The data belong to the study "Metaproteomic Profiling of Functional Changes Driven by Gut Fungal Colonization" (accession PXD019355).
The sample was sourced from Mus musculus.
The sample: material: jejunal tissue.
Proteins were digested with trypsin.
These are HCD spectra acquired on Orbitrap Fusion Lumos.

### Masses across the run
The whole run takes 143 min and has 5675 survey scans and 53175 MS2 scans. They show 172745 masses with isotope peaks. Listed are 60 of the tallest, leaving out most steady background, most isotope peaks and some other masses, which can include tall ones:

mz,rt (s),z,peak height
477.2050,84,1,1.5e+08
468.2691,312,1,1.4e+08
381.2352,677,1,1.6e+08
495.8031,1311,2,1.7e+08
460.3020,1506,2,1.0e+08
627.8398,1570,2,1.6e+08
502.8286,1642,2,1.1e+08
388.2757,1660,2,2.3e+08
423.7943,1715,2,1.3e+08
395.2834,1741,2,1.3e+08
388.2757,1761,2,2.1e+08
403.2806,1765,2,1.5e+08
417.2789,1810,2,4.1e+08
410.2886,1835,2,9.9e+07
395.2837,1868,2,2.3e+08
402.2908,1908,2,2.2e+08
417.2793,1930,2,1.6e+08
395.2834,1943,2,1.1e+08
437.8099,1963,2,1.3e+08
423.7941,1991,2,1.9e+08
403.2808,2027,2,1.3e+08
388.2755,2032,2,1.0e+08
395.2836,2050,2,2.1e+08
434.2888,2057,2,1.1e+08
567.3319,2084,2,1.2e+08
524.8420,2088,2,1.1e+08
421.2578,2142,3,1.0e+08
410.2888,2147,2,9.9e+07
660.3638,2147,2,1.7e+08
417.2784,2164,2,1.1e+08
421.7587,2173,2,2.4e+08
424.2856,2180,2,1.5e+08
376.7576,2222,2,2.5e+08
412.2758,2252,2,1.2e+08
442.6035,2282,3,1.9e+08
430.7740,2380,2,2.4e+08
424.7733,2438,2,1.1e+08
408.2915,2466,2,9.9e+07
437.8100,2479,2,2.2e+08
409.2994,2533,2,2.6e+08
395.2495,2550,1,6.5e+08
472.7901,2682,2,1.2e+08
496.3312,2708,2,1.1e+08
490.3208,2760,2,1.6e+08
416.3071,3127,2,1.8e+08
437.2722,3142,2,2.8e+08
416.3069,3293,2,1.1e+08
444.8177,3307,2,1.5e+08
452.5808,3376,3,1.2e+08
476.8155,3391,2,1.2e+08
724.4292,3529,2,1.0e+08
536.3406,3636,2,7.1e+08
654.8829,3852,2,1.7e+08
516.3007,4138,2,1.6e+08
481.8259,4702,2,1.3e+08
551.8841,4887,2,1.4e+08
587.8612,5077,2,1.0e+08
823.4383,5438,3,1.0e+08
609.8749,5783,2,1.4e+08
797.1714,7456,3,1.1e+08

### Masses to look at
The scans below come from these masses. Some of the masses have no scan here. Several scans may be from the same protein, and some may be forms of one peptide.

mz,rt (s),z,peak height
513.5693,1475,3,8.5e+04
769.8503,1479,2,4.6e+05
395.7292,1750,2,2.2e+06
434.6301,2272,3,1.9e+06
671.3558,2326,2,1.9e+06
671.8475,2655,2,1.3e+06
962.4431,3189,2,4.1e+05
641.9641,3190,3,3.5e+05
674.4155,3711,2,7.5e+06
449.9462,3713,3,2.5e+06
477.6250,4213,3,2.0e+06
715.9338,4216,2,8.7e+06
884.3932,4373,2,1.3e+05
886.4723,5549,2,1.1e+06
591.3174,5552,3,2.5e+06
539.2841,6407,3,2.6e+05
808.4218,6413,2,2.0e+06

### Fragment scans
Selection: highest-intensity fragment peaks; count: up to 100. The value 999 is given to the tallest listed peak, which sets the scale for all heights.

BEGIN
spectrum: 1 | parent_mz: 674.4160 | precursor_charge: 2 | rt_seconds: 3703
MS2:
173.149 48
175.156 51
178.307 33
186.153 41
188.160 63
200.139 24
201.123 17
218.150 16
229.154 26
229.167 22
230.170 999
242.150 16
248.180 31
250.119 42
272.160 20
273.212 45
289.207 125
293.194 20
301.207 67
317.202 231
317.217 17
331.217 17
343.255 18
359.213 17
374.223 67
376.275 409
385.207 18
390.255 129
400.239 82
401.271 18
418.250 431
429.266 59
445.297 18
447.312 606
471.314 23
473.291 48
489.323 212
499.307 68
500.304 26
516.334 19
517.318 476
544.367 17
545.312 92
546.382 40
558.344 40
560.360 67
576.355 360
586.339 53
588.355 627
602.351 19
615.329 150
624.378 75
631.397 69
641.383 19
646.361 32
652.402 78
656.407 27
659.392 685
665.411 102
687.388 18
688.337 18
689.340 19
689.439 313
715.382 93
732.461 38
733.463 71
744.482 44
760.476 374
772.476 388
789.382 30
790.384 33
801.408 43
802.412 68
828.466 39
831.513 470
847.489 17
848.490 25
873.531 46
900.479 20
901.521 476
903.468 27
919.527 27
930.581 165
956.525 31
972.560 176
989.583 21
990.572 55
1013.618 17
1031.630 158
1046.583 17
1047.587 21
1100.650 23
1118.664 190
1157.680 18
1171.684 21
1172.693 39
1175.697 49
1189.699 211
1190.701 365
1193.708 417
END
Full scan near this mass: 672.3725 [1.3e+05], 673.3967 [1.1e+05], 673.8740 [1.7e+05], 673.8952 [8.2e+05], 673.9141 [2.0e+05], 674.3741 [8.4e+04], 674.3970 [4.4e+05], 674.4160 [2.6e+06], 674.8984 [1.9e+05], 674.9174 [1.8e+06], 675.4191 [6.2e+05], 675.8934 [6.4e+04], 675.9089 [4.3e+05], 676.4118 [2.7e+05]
Labelled peaks: 201.12 [TV internal], 230.17 [cleaved tag], 242.15 [VAA internal], 272.16 [TVA internal], 289.21 [a1], 317.20 [b1], 376.28 [y1], 385.21 [AALE internal], 390.26 [a2], 400.24 [b2-H2O], 418.25 [b2], 447.31 [y2], 489.32 [a3], 499.31 [b3-H2O], 517.32 [b3], 558.34 [y3-H2O], 560.36 [a4], 576.36 [y3], 588.36 [b4], 631.40 [a5], 641.38 [b5-H2O], 659.39 [b5], 665.41 [precursor-H2O^2+], 689.44 [y4], 744.48 [a6], 760.48 [y5], 772.48 [b6], 831.51 [y6], 901.52 [b7], 930.58 [y7], 972.56 [b8], 1013.62 [y8-H2O], 1031.63 [y8]
Putative peptide: (tmt)-STVAALEAK(tmt) (prob. 99%)

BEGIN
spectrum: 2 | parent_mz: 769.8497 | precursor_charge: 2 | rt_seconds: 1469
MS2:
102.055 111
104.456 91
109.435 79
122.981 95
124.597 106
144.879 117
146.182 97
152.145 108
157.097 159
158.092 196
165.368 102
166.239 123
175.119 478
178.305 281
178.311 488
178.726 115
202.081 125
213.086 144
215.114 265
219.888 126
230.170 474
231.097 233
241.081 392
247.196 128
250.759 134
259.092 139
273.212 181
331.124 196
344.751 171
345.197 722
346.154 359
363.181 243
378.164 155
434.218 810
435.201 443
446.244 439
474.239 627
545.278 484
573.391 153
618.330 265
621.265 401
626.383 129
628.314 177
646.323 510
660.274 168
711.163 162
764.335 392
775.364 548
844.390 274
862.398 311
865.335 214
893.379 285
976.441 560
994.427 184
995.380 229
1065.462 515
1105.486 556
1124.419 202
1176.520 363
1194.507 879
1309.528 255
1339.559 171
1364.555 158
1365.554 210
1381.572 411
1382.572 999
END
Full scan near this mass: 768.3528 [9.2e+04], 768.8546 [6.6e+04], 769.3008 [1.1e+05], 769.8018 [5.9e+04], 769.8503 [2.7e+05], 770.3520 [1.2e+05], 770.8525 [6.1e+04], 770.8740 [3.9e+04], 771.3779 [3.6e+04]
Labelled peaks: 102.06 [Imm-E], 158.09 [y1-NH3], 175.12 [y1], 202.08 [SN internal], 213.09 [TE-H2O internal], 215.11 [y2-NH3], 230.17 [cleaved tag], 231.10 [TE internal], 331.12 [ESN internal], 345.20 [b1], 346.15 [y3-NH3], 363.18 [y3], 434.22 [y4], 446.24 [a2], 474.24 [b2], 545.28 [b3], 618.33 [a4], 628.31 [b4-H2O], 646.32 [b4], 660.27 [y6-NH3], 764.34 [y7], 775.36 [b5], 844.39 [b6-H2O], 862.40 [b6], 893.38 [y8], 976.44 [b7], 994.43 [y9], 1065.46 [y10], 1105.49 [b8], 1176.52 [b9], 1194.51 [y11]
Putative peptide: (tmt)-DEATESNEAMGR (prob. 99%)

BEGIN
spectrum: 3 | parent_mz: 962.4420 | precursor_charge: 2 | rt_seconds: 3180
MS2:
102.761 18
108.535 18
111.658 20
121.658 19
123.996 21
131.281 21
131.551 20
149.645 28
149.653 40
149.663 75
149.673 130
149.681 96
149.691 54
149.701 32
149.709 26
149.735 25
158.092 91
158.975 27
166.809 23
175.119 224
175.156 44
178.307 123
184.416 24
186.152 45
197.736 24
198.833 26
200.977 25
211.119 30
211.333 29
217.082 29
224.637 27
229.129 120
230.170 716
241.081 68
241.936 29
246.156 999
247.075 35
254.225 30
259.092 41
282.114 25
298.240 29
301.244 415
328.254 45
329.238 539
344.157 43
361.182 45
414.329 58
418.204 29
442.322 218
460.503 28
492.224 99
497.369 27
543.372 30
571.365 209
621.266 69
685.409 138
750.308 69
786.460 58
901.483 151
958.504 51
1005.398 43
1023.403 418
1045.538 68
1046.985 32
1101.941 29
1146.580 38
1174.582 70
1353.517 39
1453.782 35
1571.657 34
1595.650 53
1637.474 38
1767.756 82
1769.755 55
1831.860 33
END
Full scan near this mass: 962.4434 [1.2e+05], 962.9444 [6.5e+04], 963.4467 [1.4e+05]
Labelled peaks: 158.09 [y1-NH3], 175.12 [y1], 217.08 [TD internal], 229.13 [y2-NH3], 230.17 [cleaved tag], 241.08 [EE-H2O internal], 246.16 [y2], 247.08 [MD internal], 259.09 [EE internal], 301.24 [a1], 329.24 [b1], 344.16 [y3-NH3], 361.18 [y3], 414.33 [a2], 442.32 [b2], 492.22 [y4], 543.37 [a3], 571.37 [b3], 621.27 [y5], 685.41 [b4], 750.31 [y6], 786.46 [b5], 901.48 [b6], 958.50 [b7], 1005.40 [y9-H2O], 1023.40 [y9], 1045.54 [b8], 1146.58 [a9], 1174.58 [b9], 1353.52 [y12], 1595.65 [y14]
Putative peptide: (tmt)-VIENTDGSEEEMDAR (prob. 99%)

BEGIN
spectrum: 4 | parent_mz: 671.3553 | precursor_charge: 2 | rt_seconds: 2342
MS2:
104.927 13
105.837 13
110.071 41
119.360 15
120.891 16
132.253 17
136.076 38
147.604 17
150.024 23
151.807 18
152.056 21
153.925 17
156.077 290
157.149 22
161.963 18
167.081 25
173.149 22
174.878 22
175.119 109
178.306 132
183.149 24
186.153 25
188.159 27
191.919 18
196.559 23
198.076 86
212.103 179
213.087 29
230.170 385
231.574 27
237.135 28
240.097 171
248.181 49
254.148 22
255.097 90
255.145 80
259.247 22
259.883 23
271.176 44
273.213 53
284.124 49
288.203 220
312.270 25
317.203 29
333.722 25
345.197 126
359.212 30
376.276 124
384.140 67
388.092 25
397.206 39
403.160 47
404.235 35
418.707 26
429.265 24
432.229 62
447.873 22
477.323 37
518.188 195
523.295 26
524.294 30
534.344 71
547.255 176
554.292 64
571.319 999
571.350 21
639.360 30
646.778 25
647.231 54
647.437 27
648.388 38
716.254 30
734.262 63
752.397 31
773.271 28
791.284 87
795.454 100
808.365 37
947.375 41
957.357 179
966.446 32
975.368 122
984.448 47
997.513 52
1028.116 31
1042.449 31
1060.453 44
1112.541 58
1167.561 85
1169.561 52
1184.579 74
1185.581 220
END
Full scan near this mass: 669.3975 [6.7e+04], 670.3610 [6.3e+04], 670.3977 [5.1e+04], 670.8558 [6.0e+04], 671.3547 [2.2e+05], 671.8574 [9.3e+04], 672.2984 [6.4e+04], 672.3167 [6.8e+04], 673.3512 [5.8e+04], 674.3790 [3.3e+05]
Labelled peaks: 230.17 [cleaved tag], 317.20 [a1], 345.20 [b1], 376.28 [y1], 404.24 [a2], 432.23 [b2], 477.32 [y2], 534.34 [y3], 547.26 [b3], 648.39 [y4], 795.45 [y5], 808.37 [b5], 997.51 [y7]
Putative peptide: (tmt)-DSDFNGTK(tmt) (prob. 90%)

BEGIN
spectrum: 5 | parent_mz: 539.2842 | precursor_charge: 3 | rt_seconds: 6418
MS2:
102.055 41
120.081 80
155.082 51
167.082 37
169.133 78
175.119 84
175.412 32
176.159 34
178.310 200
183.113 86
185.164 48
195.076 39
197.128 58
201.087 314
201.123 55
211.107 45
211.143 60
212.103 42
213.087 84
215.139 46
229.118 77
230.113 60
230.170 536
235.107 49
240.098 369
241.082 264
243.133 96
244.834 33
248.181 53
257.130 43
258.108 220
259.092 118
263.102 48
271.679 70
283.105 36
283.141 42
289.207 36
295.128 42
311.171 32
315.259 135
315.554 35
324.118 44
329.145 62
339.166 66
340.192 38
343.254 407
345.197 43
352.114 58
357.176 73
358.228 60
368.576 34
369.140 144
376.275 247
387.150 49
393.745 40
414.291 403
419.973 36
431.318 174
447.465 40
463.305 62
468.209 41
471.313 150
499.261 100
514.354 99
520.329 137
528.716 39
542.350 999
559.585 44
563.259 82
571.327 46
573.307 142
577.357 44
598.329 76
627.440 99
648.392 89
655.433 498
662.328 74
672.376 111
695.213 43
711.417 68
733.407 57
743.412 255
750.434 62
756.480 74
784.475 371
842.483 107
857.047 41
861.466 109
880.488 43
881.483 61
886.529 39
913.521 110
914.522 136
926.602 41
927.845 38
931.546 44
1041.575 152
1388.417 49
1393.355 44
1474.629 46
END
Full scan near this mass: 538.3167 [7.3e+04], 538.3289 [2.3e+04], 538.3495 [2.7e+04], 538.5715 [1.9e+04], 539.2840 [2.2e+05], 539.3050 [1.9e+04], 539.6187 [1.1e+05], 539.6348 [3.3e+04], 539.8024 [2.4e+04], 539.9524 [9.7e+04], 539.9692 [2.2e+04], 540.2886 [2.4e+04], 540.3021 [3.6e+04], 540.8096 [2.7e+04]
Labelled peaks: 102.06 [Imm-E], 201.09 [y2-H2O], 230.17 [cleaved tag], 315.26 [a1], 329.15 [y3-H2O], 339.17 [EQV-H2O internal], 343.25 [b1], 357.18 [EQV internal], 369.14 [EEQ-H2O internal], 387.15 [EEQ internal], 414.29 [b2], 514.35 [a3], 542.35 [b3], 627.44 [a4], 655.43 [b4], 756.48 [a5], 784.48 [b5], 913.52 [b6], 1041.58 [b7]
Putative peptide: (tmt)-IAQLEEQVEQEA (prob. 99%)

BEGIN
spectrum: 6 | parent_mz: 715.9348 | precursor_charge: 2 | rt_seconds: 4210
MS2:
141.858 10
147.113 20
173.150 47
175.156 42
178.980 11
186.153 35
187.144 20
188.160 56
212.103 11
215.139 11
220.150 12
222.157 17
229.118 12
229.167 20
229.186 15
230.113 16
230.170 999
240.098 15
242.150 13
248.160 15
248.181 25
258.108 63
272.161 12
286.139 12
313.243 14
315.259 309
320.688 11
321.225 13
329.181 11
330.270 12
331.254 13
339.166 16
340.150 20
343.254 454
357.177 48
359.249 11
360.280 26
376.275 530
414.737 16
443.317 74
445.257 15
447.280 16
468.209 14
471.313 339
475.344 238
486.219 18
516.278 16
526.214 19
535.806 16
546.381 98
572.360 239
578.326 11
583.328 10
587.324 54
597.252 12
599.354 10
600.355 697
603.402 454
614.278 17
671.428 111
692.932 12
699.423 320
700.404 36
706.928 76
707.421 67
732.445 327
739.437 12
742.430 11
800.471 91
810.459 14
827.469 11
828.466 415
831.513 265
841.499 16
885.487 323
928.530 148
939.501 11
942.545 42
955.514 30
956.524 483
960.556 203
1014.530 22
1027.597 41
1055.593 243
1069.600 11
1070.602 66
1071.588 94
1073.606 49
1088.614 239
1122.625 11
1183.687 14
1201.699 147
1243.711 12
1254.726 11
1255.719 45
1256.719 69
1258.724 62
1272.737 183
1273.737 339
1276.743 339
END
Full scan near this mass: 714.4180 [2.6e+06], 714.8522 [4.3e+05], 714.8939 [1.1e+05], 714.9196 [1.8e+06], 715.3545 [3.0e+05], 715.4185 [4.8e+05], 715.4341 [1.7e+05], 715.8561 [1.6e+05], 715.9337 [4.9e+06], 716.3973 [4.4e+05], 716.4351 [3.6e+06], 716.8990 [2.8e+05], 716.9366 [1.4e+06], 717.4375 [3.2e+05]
Labelled peaks: 229.12 [EV internal], 230.11 [QE-CO internal], 230.17 [cleaved tag], 240.10 [QE-H2O internal], 258.11 [QE internal], 286.14 [VEG internal], 315.26 [a1], 339.17 [QEV-H2O internal], 343.25 [b1], 357.18 [QEV internal], 359.25 [y1-NH3], 376.28 [y1], 443.32 [a2], 471.31 [b2], 475.34 [y2], 486.22 [QEVE internal], 535.81 [y8-H2O^2+], 546.38 [y3], 572.36 [a3], 583.33 [b3-NH3], 600.36 [b3], 603.40 [y4], 671.43 [a4], 699.42 [b4], 706.93 [precursor-H2O^2+], 707.42 [precursor-NH3^2+], 732.45 [y5], 800.47 [a5], 810.46 [b5-H2O], 828.47 [b5], 831.51 [y6], 885.49 [b6], 928.53 [a7], 939.50 [b7-NH3], 942.55 [y7-H2O], 956.52 [b7], 960.56 [y7], 1027.60 [a8], 1055.59 [b8], 1070.60 [y8-H2O], 1071.59 [y8-NH3], 1088.61 [y8]
Putative peptide: (tmt)-LQEVEGAVK(tmt) (prob. 99%)

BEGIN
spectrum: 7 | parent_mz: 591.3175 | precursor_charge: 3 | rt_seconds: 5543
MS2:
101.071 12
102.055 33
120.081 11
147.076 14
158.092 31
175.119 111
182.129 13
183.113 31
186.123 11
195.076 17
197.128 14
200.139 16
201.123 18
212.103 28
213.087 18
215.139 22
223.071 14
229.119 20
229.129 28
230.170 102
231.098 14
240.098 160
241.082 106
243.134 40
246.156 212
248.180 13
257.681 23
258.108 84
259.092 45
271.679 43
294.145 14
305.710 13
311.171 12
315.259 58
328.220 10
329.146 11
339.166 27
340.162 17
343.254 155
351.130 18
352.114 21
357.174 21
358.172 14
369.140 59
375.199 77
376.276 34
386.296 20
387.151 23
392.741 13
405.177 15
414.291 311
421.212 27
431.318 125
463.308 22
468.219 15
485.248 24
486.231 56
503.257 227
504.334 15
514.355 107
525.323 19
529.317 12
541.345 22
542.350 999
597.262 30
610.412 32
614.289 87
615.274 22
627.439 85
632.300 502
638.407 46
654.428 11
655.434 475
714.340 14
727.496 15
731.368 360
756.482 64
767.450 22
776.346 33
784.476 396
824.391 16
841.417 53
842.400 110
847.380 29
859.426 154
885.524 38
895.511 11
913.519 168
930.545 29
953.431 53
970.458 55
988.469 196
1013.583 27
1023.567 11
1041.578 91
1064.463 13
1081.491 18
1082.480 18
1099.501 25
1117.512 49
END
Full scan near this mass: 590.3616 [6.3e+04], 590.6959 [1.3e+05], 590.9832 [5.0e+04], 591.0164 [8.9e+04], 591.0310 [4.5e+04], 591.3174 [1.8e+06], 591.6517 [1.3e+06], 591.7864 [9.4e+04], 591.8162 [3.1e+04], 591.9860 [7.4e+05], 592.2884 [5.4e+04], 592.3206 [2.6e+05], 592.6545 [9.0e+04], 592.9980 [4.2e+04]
Relative to scan 5, this peptide measures about 156.10 Da heavier. Recurring here: scan 5's b1, b2, b3, b4, b5, b6 and b7.
Labelled peaks: 101.07 [Imm-Q], 102.06 [Imm-E], 158.09 [y1-NH3], 175.12 [y1], 201.12 [VE-CO internal], 215.14 [LE-CO internal], 229.12 [VE internal], 229.13 [y2-NH3], 230.17 [cleaved tag], 231.10 [EE-CO internal], 240.10 [EQ-H2O internal], 241.08 [EE-H2O internal], 243.13 [LE internal], 246.16 [y2], 258.11 [EQ internal], 259.09 [EE internal], 315.26 [a1], 329.15 [QEA internal], 339.17 [EQV-H2O internal], 343.25 [b1], 357.17 [EQV internal], 358.17 [y3-NH3], 369.14 [EEQ-H2O internal], 375.20 [y3], 386.30 [a2], 387.15 [EEQ internal], 414.29 [b2], 421.21 [y7-H2O^2+], 485.25 [y4-H2O], 486.23 [y4-NH3], 503.26 [y4], 514.36 [a3], 525.32 [b3-NH3], 542.35 [b3], 614.29 [y5-H2O], 615.27 [y5-NH3], 627.44 [a4], 632.30 [y5], 638.41 [b4-NH3], 655.43 [b4], 714.34 [y6-NH3], 731.37 [y6], 756.48 [a5], 767.45 [b5-NH3], 784.48 [b5], 841.42 [y7-H2O], 842.40 [y7-NH3], 859.43 [y7], 885.52 [a6], 895.51 [b6-H2O], 913.52 [b6], 970.46 [y8-H2O], 988.47 [y8], 1013.58 [a7], 1023.57 [b7-H2O], 1041.58 [b7], 1099.50 [y9-H2O], 1117.51 [y9]
Putative peptide: (tmt)-IAQLEEQVEQEAR (prob. 99%)

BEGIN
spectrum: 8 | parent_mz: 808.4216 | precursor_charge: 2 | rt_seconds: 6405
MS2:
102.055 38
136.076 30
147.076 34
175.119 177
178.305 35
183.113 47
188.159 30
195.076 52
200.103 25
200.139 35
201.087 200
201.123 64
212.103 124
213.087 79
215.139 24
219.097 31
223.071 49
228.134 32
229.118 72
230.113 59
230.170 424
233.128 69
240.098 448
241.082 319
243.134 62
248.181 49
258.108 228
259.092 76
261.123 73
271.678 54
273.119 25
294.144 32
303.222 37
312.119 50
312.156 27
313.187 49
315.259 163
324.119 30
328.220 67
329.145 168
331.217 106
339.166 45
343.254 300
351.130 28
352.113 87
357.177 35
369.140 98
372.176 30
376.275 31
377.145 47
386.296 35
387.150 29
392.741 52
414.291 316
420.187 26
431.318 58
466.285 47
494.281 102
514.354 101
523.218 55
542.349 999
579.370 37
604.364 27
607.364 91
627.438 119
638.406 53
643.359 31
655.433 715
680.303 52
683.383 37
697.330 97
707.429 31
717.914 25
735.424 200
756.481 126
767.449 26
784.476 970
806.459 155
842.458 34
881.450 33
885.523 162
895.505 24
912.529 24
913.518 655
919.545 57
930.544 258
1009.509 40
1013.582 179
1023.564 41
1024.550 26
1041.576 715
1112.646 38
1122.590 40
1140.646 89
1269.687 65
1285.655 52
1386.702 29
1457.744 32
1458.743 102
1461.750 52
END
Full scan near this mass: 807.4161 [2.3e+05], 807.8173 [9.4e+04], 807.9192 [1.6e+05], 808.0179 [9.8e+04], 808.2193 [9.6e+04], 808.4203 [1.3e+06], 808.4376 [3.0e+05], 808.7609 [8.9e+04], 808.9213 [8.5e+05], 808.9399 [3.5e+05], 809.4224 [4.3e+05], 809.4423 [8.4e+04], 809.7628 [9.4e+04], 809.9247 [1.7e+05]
The same neutral mass as scan 5, at another charge and at about the same time. The peaks in common include scan 5's b1, b2, b3, b4, b5, b6 and b7.
Labelled peaks: 102.06 [Imm-E], 200.10 [AQ internal], 200.14 [QV-CO internal], 201.09 [y2-H2O], 201.12 [VE-CO internal], 215.14 [LE-CO internal], 219.10 [y2], 228.13 [QV internal], 229.12 [VE internal], 230.11 [EQ-CO internal], 230.17 [cleaved tag], 240.10 [EQ-H2O internal], 241.08 [EE-H2O internal], 243.13 [LE internal], 258.11 [EQ internal], 259.09 [EE internal], 313.19 [AQL internal], 315.26 [a1], 329.15 [y3-H2O], 339.17 [EQV-H2O internal], 343.25 [b1], 357.18 [EQV internal], 369.14 [EEQ-H2O internal], 372.18 [LEE internal], 386.30 [a2], 387.15 [EEQ internal], 414.29 [b2], 514.35 [a3], 542.35 [b3], 627.44 [a4], 638.41 [b4-NH3], 655.43 [b4], 756.48 [a5], 767.45 [b5-NH3], 784.48 [b5], 885.52 [a6], 895.51 [b6-H2O], 913.52 [b6], 1013.58 [a7], 1023.56 [b7-H2O], 1024.55 [b7-NH3], 1041.58 [b7], 1112.65 [a8], 1140.65 [b8], 1269.69 [b9]
Putative peptide: (tmt)-IAQLEEQVEQEA (prob. 99%)

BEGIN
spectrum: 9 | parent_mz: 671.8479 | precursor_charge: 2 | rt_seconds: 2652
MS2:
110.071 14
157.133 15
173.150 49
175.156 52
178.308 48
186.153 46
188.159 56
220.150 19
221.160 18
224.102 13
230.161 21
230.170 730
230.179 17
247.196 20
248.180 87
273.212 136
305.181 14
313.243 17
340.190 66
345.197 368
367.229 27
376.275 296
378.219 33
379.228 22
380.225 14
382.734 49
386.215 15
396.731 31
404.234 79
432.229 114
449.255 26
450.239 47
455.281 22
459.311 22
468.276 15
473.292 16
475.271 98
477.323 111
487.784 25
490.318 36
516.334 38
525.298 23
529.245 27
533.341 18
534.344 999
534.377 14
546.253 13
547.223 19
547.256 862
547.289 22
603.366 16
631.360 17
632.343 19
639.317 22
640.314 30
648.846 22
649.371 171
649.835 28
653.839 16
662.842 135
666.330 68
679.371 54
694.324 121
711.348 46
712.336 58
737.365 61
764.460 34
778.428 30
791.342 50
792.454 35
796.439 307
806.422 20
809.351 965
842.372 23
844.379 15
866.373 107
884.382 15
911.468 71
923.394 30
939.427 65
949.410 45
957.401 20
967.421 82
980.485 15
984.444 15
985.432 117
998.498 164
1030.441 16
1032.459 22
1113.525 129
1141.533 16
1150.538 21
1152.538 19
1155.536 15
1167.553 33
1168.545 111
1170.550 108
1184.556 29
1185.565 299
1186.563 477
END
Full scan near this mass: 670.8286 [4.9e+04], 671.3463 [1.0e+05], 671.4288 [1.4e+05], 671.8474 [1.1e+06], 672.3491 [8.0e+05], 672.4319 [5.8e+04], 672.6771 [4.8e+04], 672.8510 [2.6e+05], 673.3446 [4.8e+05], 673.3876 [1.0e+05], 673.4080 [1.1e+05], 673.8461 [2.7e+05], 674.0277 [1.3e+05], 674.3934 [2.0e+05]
Relative to scan 4, this peptide measures about 0.99 Da heavier. The peaks in common include scan 4's b1, b2, b3, y1, y2 and y3. Shifted by that mass: scan 4's b5 to 809.35, y4 to 649.37, y5 to 796.44, y7 to 998.50.
Labelled peaks: 230.17 [cleaved tag], 345.20 [b1], 376.28 [y1], 404.23 [a2], 432.23 [b2], 459.31 [y2-H2O], 477.32 [y2], 516.33 [y3-H2O], 529.25 [b3-H2O], 534.34 [y3], 547.26 [b3], 631.36 [y4-H2O], 632.34 [y4-NH3], 649.37 [y4], 662.84 [precursor-H2O^2+], 666.33 [a4], 694.32 [b4], 778.43 [y5-H2O], 791.34 [b5-H2O], 796.44 [y5], 809.35 [b5], 866.37 [b6], 911.47 [y6], 939.43 [a7], 949.41 [b7-H2O], 967.42 [b7], 980.49 [y7-H2O], 998.50 [y7]
Putative peptide: (tmt)-DSDFN(deam)GTK(tmt) (prob. 99%)

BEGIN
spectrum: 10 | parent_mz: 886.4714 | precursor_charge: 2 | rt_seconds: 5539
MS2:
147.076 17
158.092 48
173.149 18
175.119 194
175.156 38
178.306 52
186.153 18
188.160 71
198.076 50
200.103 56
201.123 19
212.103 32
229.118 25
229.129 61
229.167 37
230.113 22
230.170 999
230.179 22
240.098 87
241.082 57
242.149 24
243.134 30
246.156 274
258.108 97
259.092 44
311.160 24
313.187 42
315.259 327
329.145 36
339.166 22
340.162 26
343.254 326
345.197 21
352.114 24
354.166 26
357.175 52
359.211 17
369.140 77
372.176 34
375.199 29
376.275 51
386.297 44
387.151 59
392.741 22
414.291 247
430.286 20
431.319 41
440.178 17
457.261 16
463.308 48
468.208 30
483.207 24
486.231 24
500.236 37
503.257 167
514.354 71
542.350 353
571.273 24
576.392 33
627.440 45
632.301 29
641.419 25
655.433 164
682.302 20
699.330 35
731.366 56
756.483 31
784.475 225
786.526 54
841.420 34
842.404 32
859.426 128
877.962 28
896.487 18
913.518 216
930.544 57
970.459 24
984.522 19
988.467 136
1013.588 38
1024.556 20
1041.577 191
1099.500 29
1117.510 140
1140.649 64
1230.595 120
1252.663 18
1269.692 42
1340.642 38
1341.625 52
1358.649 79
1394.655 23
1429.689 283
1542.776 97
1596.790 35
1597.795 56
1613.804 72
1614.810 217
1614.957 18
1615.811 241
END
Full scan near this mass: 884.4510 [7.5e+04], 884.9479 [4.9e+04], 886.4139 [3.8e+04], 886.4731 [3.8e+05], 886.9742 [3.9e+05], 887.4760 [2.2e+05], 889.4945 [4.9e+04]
The same neutral mass as scan 7, in a different charge state and at about the same time. Shared peaks include that scan's y2, y3, y4, y5, y6, y7, y8 and y9.
Labelled peaks: 158.09 [y1-NH3], 175.12 [y1], 200.10 [AQ internal], 201.12 [VE-CO internal], 229.12 [VE internal], 229.13 [y2-NH3], 230.11 [EQ-CO internal], 230.17 [cleaved tag], 240.10 [EQ-H2O internal], 241.08 [EE-H2O internal], 242.15 [QL internal], 243.13 [LE internal], 246.16 [y2], 258.11 [EQ internal], 259.09 [EE internal], 313.19 [AQL internal], 315.26 [a1], 329.15 [QEA internal], 339.17 [EQV-H2O internal], 343.25 [b1], 354.17 [LEE-H2O internal], 357.18 [EQV internal], 369.14 [EEQ-H2O internal], 372.18 [LEE internal], 375.20 [y3], 386.30 [a2], 387.15 [EEQ internal], 414.29 [b2], 486.23 [y4-NH3], 500.24 [QLEE internal], 503.26 [y4], 514.35 [a3], 542.35 [b3], 627.44 [a4], 632.30 [y5], 655.43 [b4], 731.37 [y6], 756.48 [a5], 784.48 [b5], 841.42 [y7-H2O], 842.40 [y7-NH3], 859.43 [y7], 877.96 [precursor-NH3^2+], 896.49 [b6-NH3], 913.52 [b6], 970.46 [y8-H2O], 988.47 [y8], 1013.59 [a7], 1024.56 [b7-NH3], 1041.58 [b7], 1099.50 [y9-H2O], 1117.51 [y9], 1140.65 [b8], 1230.60 [y10], 1252.66 [b9-NH3], 1269.69 [b9], 1340.64 [y11-H2O], 1341.63 [y11-NH3], 1358.65 [y11], 1429.69 [y12]
Putative peptide: (tmt)-IAQLEEQVEQEAR (prob. 99%)

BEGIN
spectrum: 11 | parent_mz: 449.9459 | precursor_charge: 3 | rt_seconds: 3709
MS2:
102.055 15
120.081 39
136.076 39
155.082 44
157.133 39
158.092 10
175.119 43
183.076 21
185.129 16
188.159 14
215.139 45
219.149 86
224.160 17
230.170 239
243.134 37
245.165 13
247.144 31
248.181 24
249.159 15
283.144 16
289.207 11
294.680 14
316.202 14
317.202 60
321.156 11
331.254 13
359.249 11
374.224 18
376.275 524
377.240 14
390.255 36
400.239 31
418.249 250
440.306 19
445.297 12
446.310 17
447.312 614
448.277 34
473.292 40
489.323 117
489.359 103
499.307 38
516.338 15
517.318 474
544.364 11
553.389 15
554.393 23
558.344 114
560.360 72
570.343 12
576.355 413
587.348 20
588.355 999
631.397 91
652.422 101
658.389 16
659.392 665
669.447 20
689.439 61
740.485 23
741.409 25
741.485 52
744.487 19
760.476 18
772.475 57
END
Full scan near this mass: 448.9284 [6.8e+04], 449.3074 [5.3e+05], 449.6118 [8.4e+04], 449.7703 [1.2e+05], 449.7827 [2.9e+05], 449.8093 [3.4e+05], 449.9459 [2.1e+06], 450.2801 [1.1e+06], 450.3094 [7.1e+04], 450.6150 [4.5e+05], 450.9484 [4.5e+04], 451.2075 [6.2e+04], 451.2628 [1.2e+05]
The same neutral mass as scan 1, at another charge and at about the same time. Recurring here: that scan's b4, b5, b6, y1, y2, y3, y4 and y5.
Labelled peaks: 102.06 [Imm-E], 157.13 [AL-CO internal], 185.13 [AL internal], 215.14 [LE-CO internal], 224.16 [y2^2+], 230.17 [cleaved tag], 243.13 [LE internal], 289.21 [a1], 317.20 [b1], 359.25 [y1-NH3], 376.28 [y1], 390.26 [a2], 400.24 [b2-H2O], 418.25 [b2], 447.31 [y2], 489.32 [a3], 499.31 [b3-H2O], 517.32 [b3], 558.34 [y3-H2O], 560.36 [a4], 570.34 [b4-H2O], 576.36 [y3], 588.36 [b4], 631.40 [a5], 659.39 [b5], 689.44 [y4], 760.48 [y5], 772.48 [b6]
Putative peptide: (tmt)-STVAALEAK(tmt) (prob. 99%)

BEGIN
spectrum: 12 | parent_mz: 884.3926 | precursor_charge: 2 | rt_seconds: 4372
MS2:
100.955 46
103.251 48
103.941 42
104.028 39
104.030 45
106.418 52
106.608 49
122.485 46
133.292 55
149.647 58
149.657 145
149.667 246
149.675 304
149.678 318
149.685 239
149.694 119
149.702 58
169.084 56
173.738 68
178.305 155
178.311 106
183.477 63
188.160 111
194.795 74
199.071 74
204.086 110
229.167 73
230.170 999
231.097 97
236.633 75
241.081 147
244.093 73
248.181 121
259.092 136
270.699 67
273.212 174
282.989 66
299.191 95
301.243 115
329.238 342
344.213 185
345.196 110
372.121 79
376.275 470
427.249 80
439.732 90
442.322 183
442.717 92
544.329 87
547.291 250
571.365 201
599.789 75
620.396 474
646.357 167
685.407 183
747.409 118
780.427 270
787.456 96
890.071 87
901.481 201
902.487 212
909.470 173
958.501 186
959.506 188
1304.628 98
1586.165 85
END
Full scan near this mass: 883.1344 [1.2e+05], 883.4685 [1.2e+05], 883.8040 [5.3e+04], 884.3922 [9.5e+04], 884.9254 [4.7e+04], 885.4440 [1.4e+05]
Relative to scan 3, the neutral mass is about 156.10 Da lighter. Shared peaks include that scan's b1, b2, b3, b4, b6 and b7.
Labelled peaks: 230.17 [cleaved tag], 301.24 [a1], 329.24 [b1], 442.32 [b2], 571.37 [b3], 685.41 [b4], 901.48 [b6], 902.49 [b6 isotope], 958.50 [b7], 959.51 [b7 isotope]
Putative peptide: (tmt)-VIENTDGSEEEMDA (prob. 75%)

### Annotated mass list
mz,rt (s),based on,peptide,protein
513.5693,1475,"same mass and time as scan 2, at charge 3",(tmt)-DEATESNEAMGR,Myh11
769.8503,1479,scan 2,(tmt)-DEATESNEAMGR,Myh11
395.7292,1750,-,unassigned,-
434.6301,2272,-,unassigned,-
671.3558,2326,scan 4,(tmt)-DSDFNGTK(tmt),Myh11
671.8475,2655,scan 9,(tmt)-DSDFN(deam)GTK(tmt),Myh11
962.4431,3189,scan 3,(tmt)-VIENTDGSEEEMDAR,Myh11
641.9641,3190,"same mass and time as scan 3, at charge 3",(tmt)-VIENTDGSEEEMDAR,Myh11
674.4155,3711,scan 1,(tmt)-STVAALEAK(tmt),Myh11
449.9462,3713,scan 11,(tmt)-STVAALEAK(tmt),Myh11
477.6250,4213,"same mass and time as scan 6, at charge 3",(tmt)-LQEVEGAVK(tmt),Myh11
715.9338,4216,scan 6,(tmt)-LQEVEGAVK(tmt),Myh11
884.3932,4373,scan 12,(tmt)-VIENTDGSEEEMDA (uncertain),"Myh11, if the peptide is right"
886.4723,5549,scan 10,(tmt)-IAQLEEQVEQEAR,Myh11
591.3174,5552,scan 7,(tmt)-IAQLEEQVEQEAR,Myh11
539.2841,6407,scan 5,(tmt)-IAQLEEQVEQEA,Myh11
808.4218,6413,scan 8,(tmt)-IAQLEEQVEQEA,Myh11

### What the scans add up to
- Scans 1, 2, 3, 4, 5, 6, 7, 8, 9, 10 and 11: 7 peptides of Myosin-11 (Myh11, O08638). These scans cover residues 1801-1809, 1814-1835, 1908-1919 and 1947-1969 of its 1972 residues. Scan 12 may belong here too.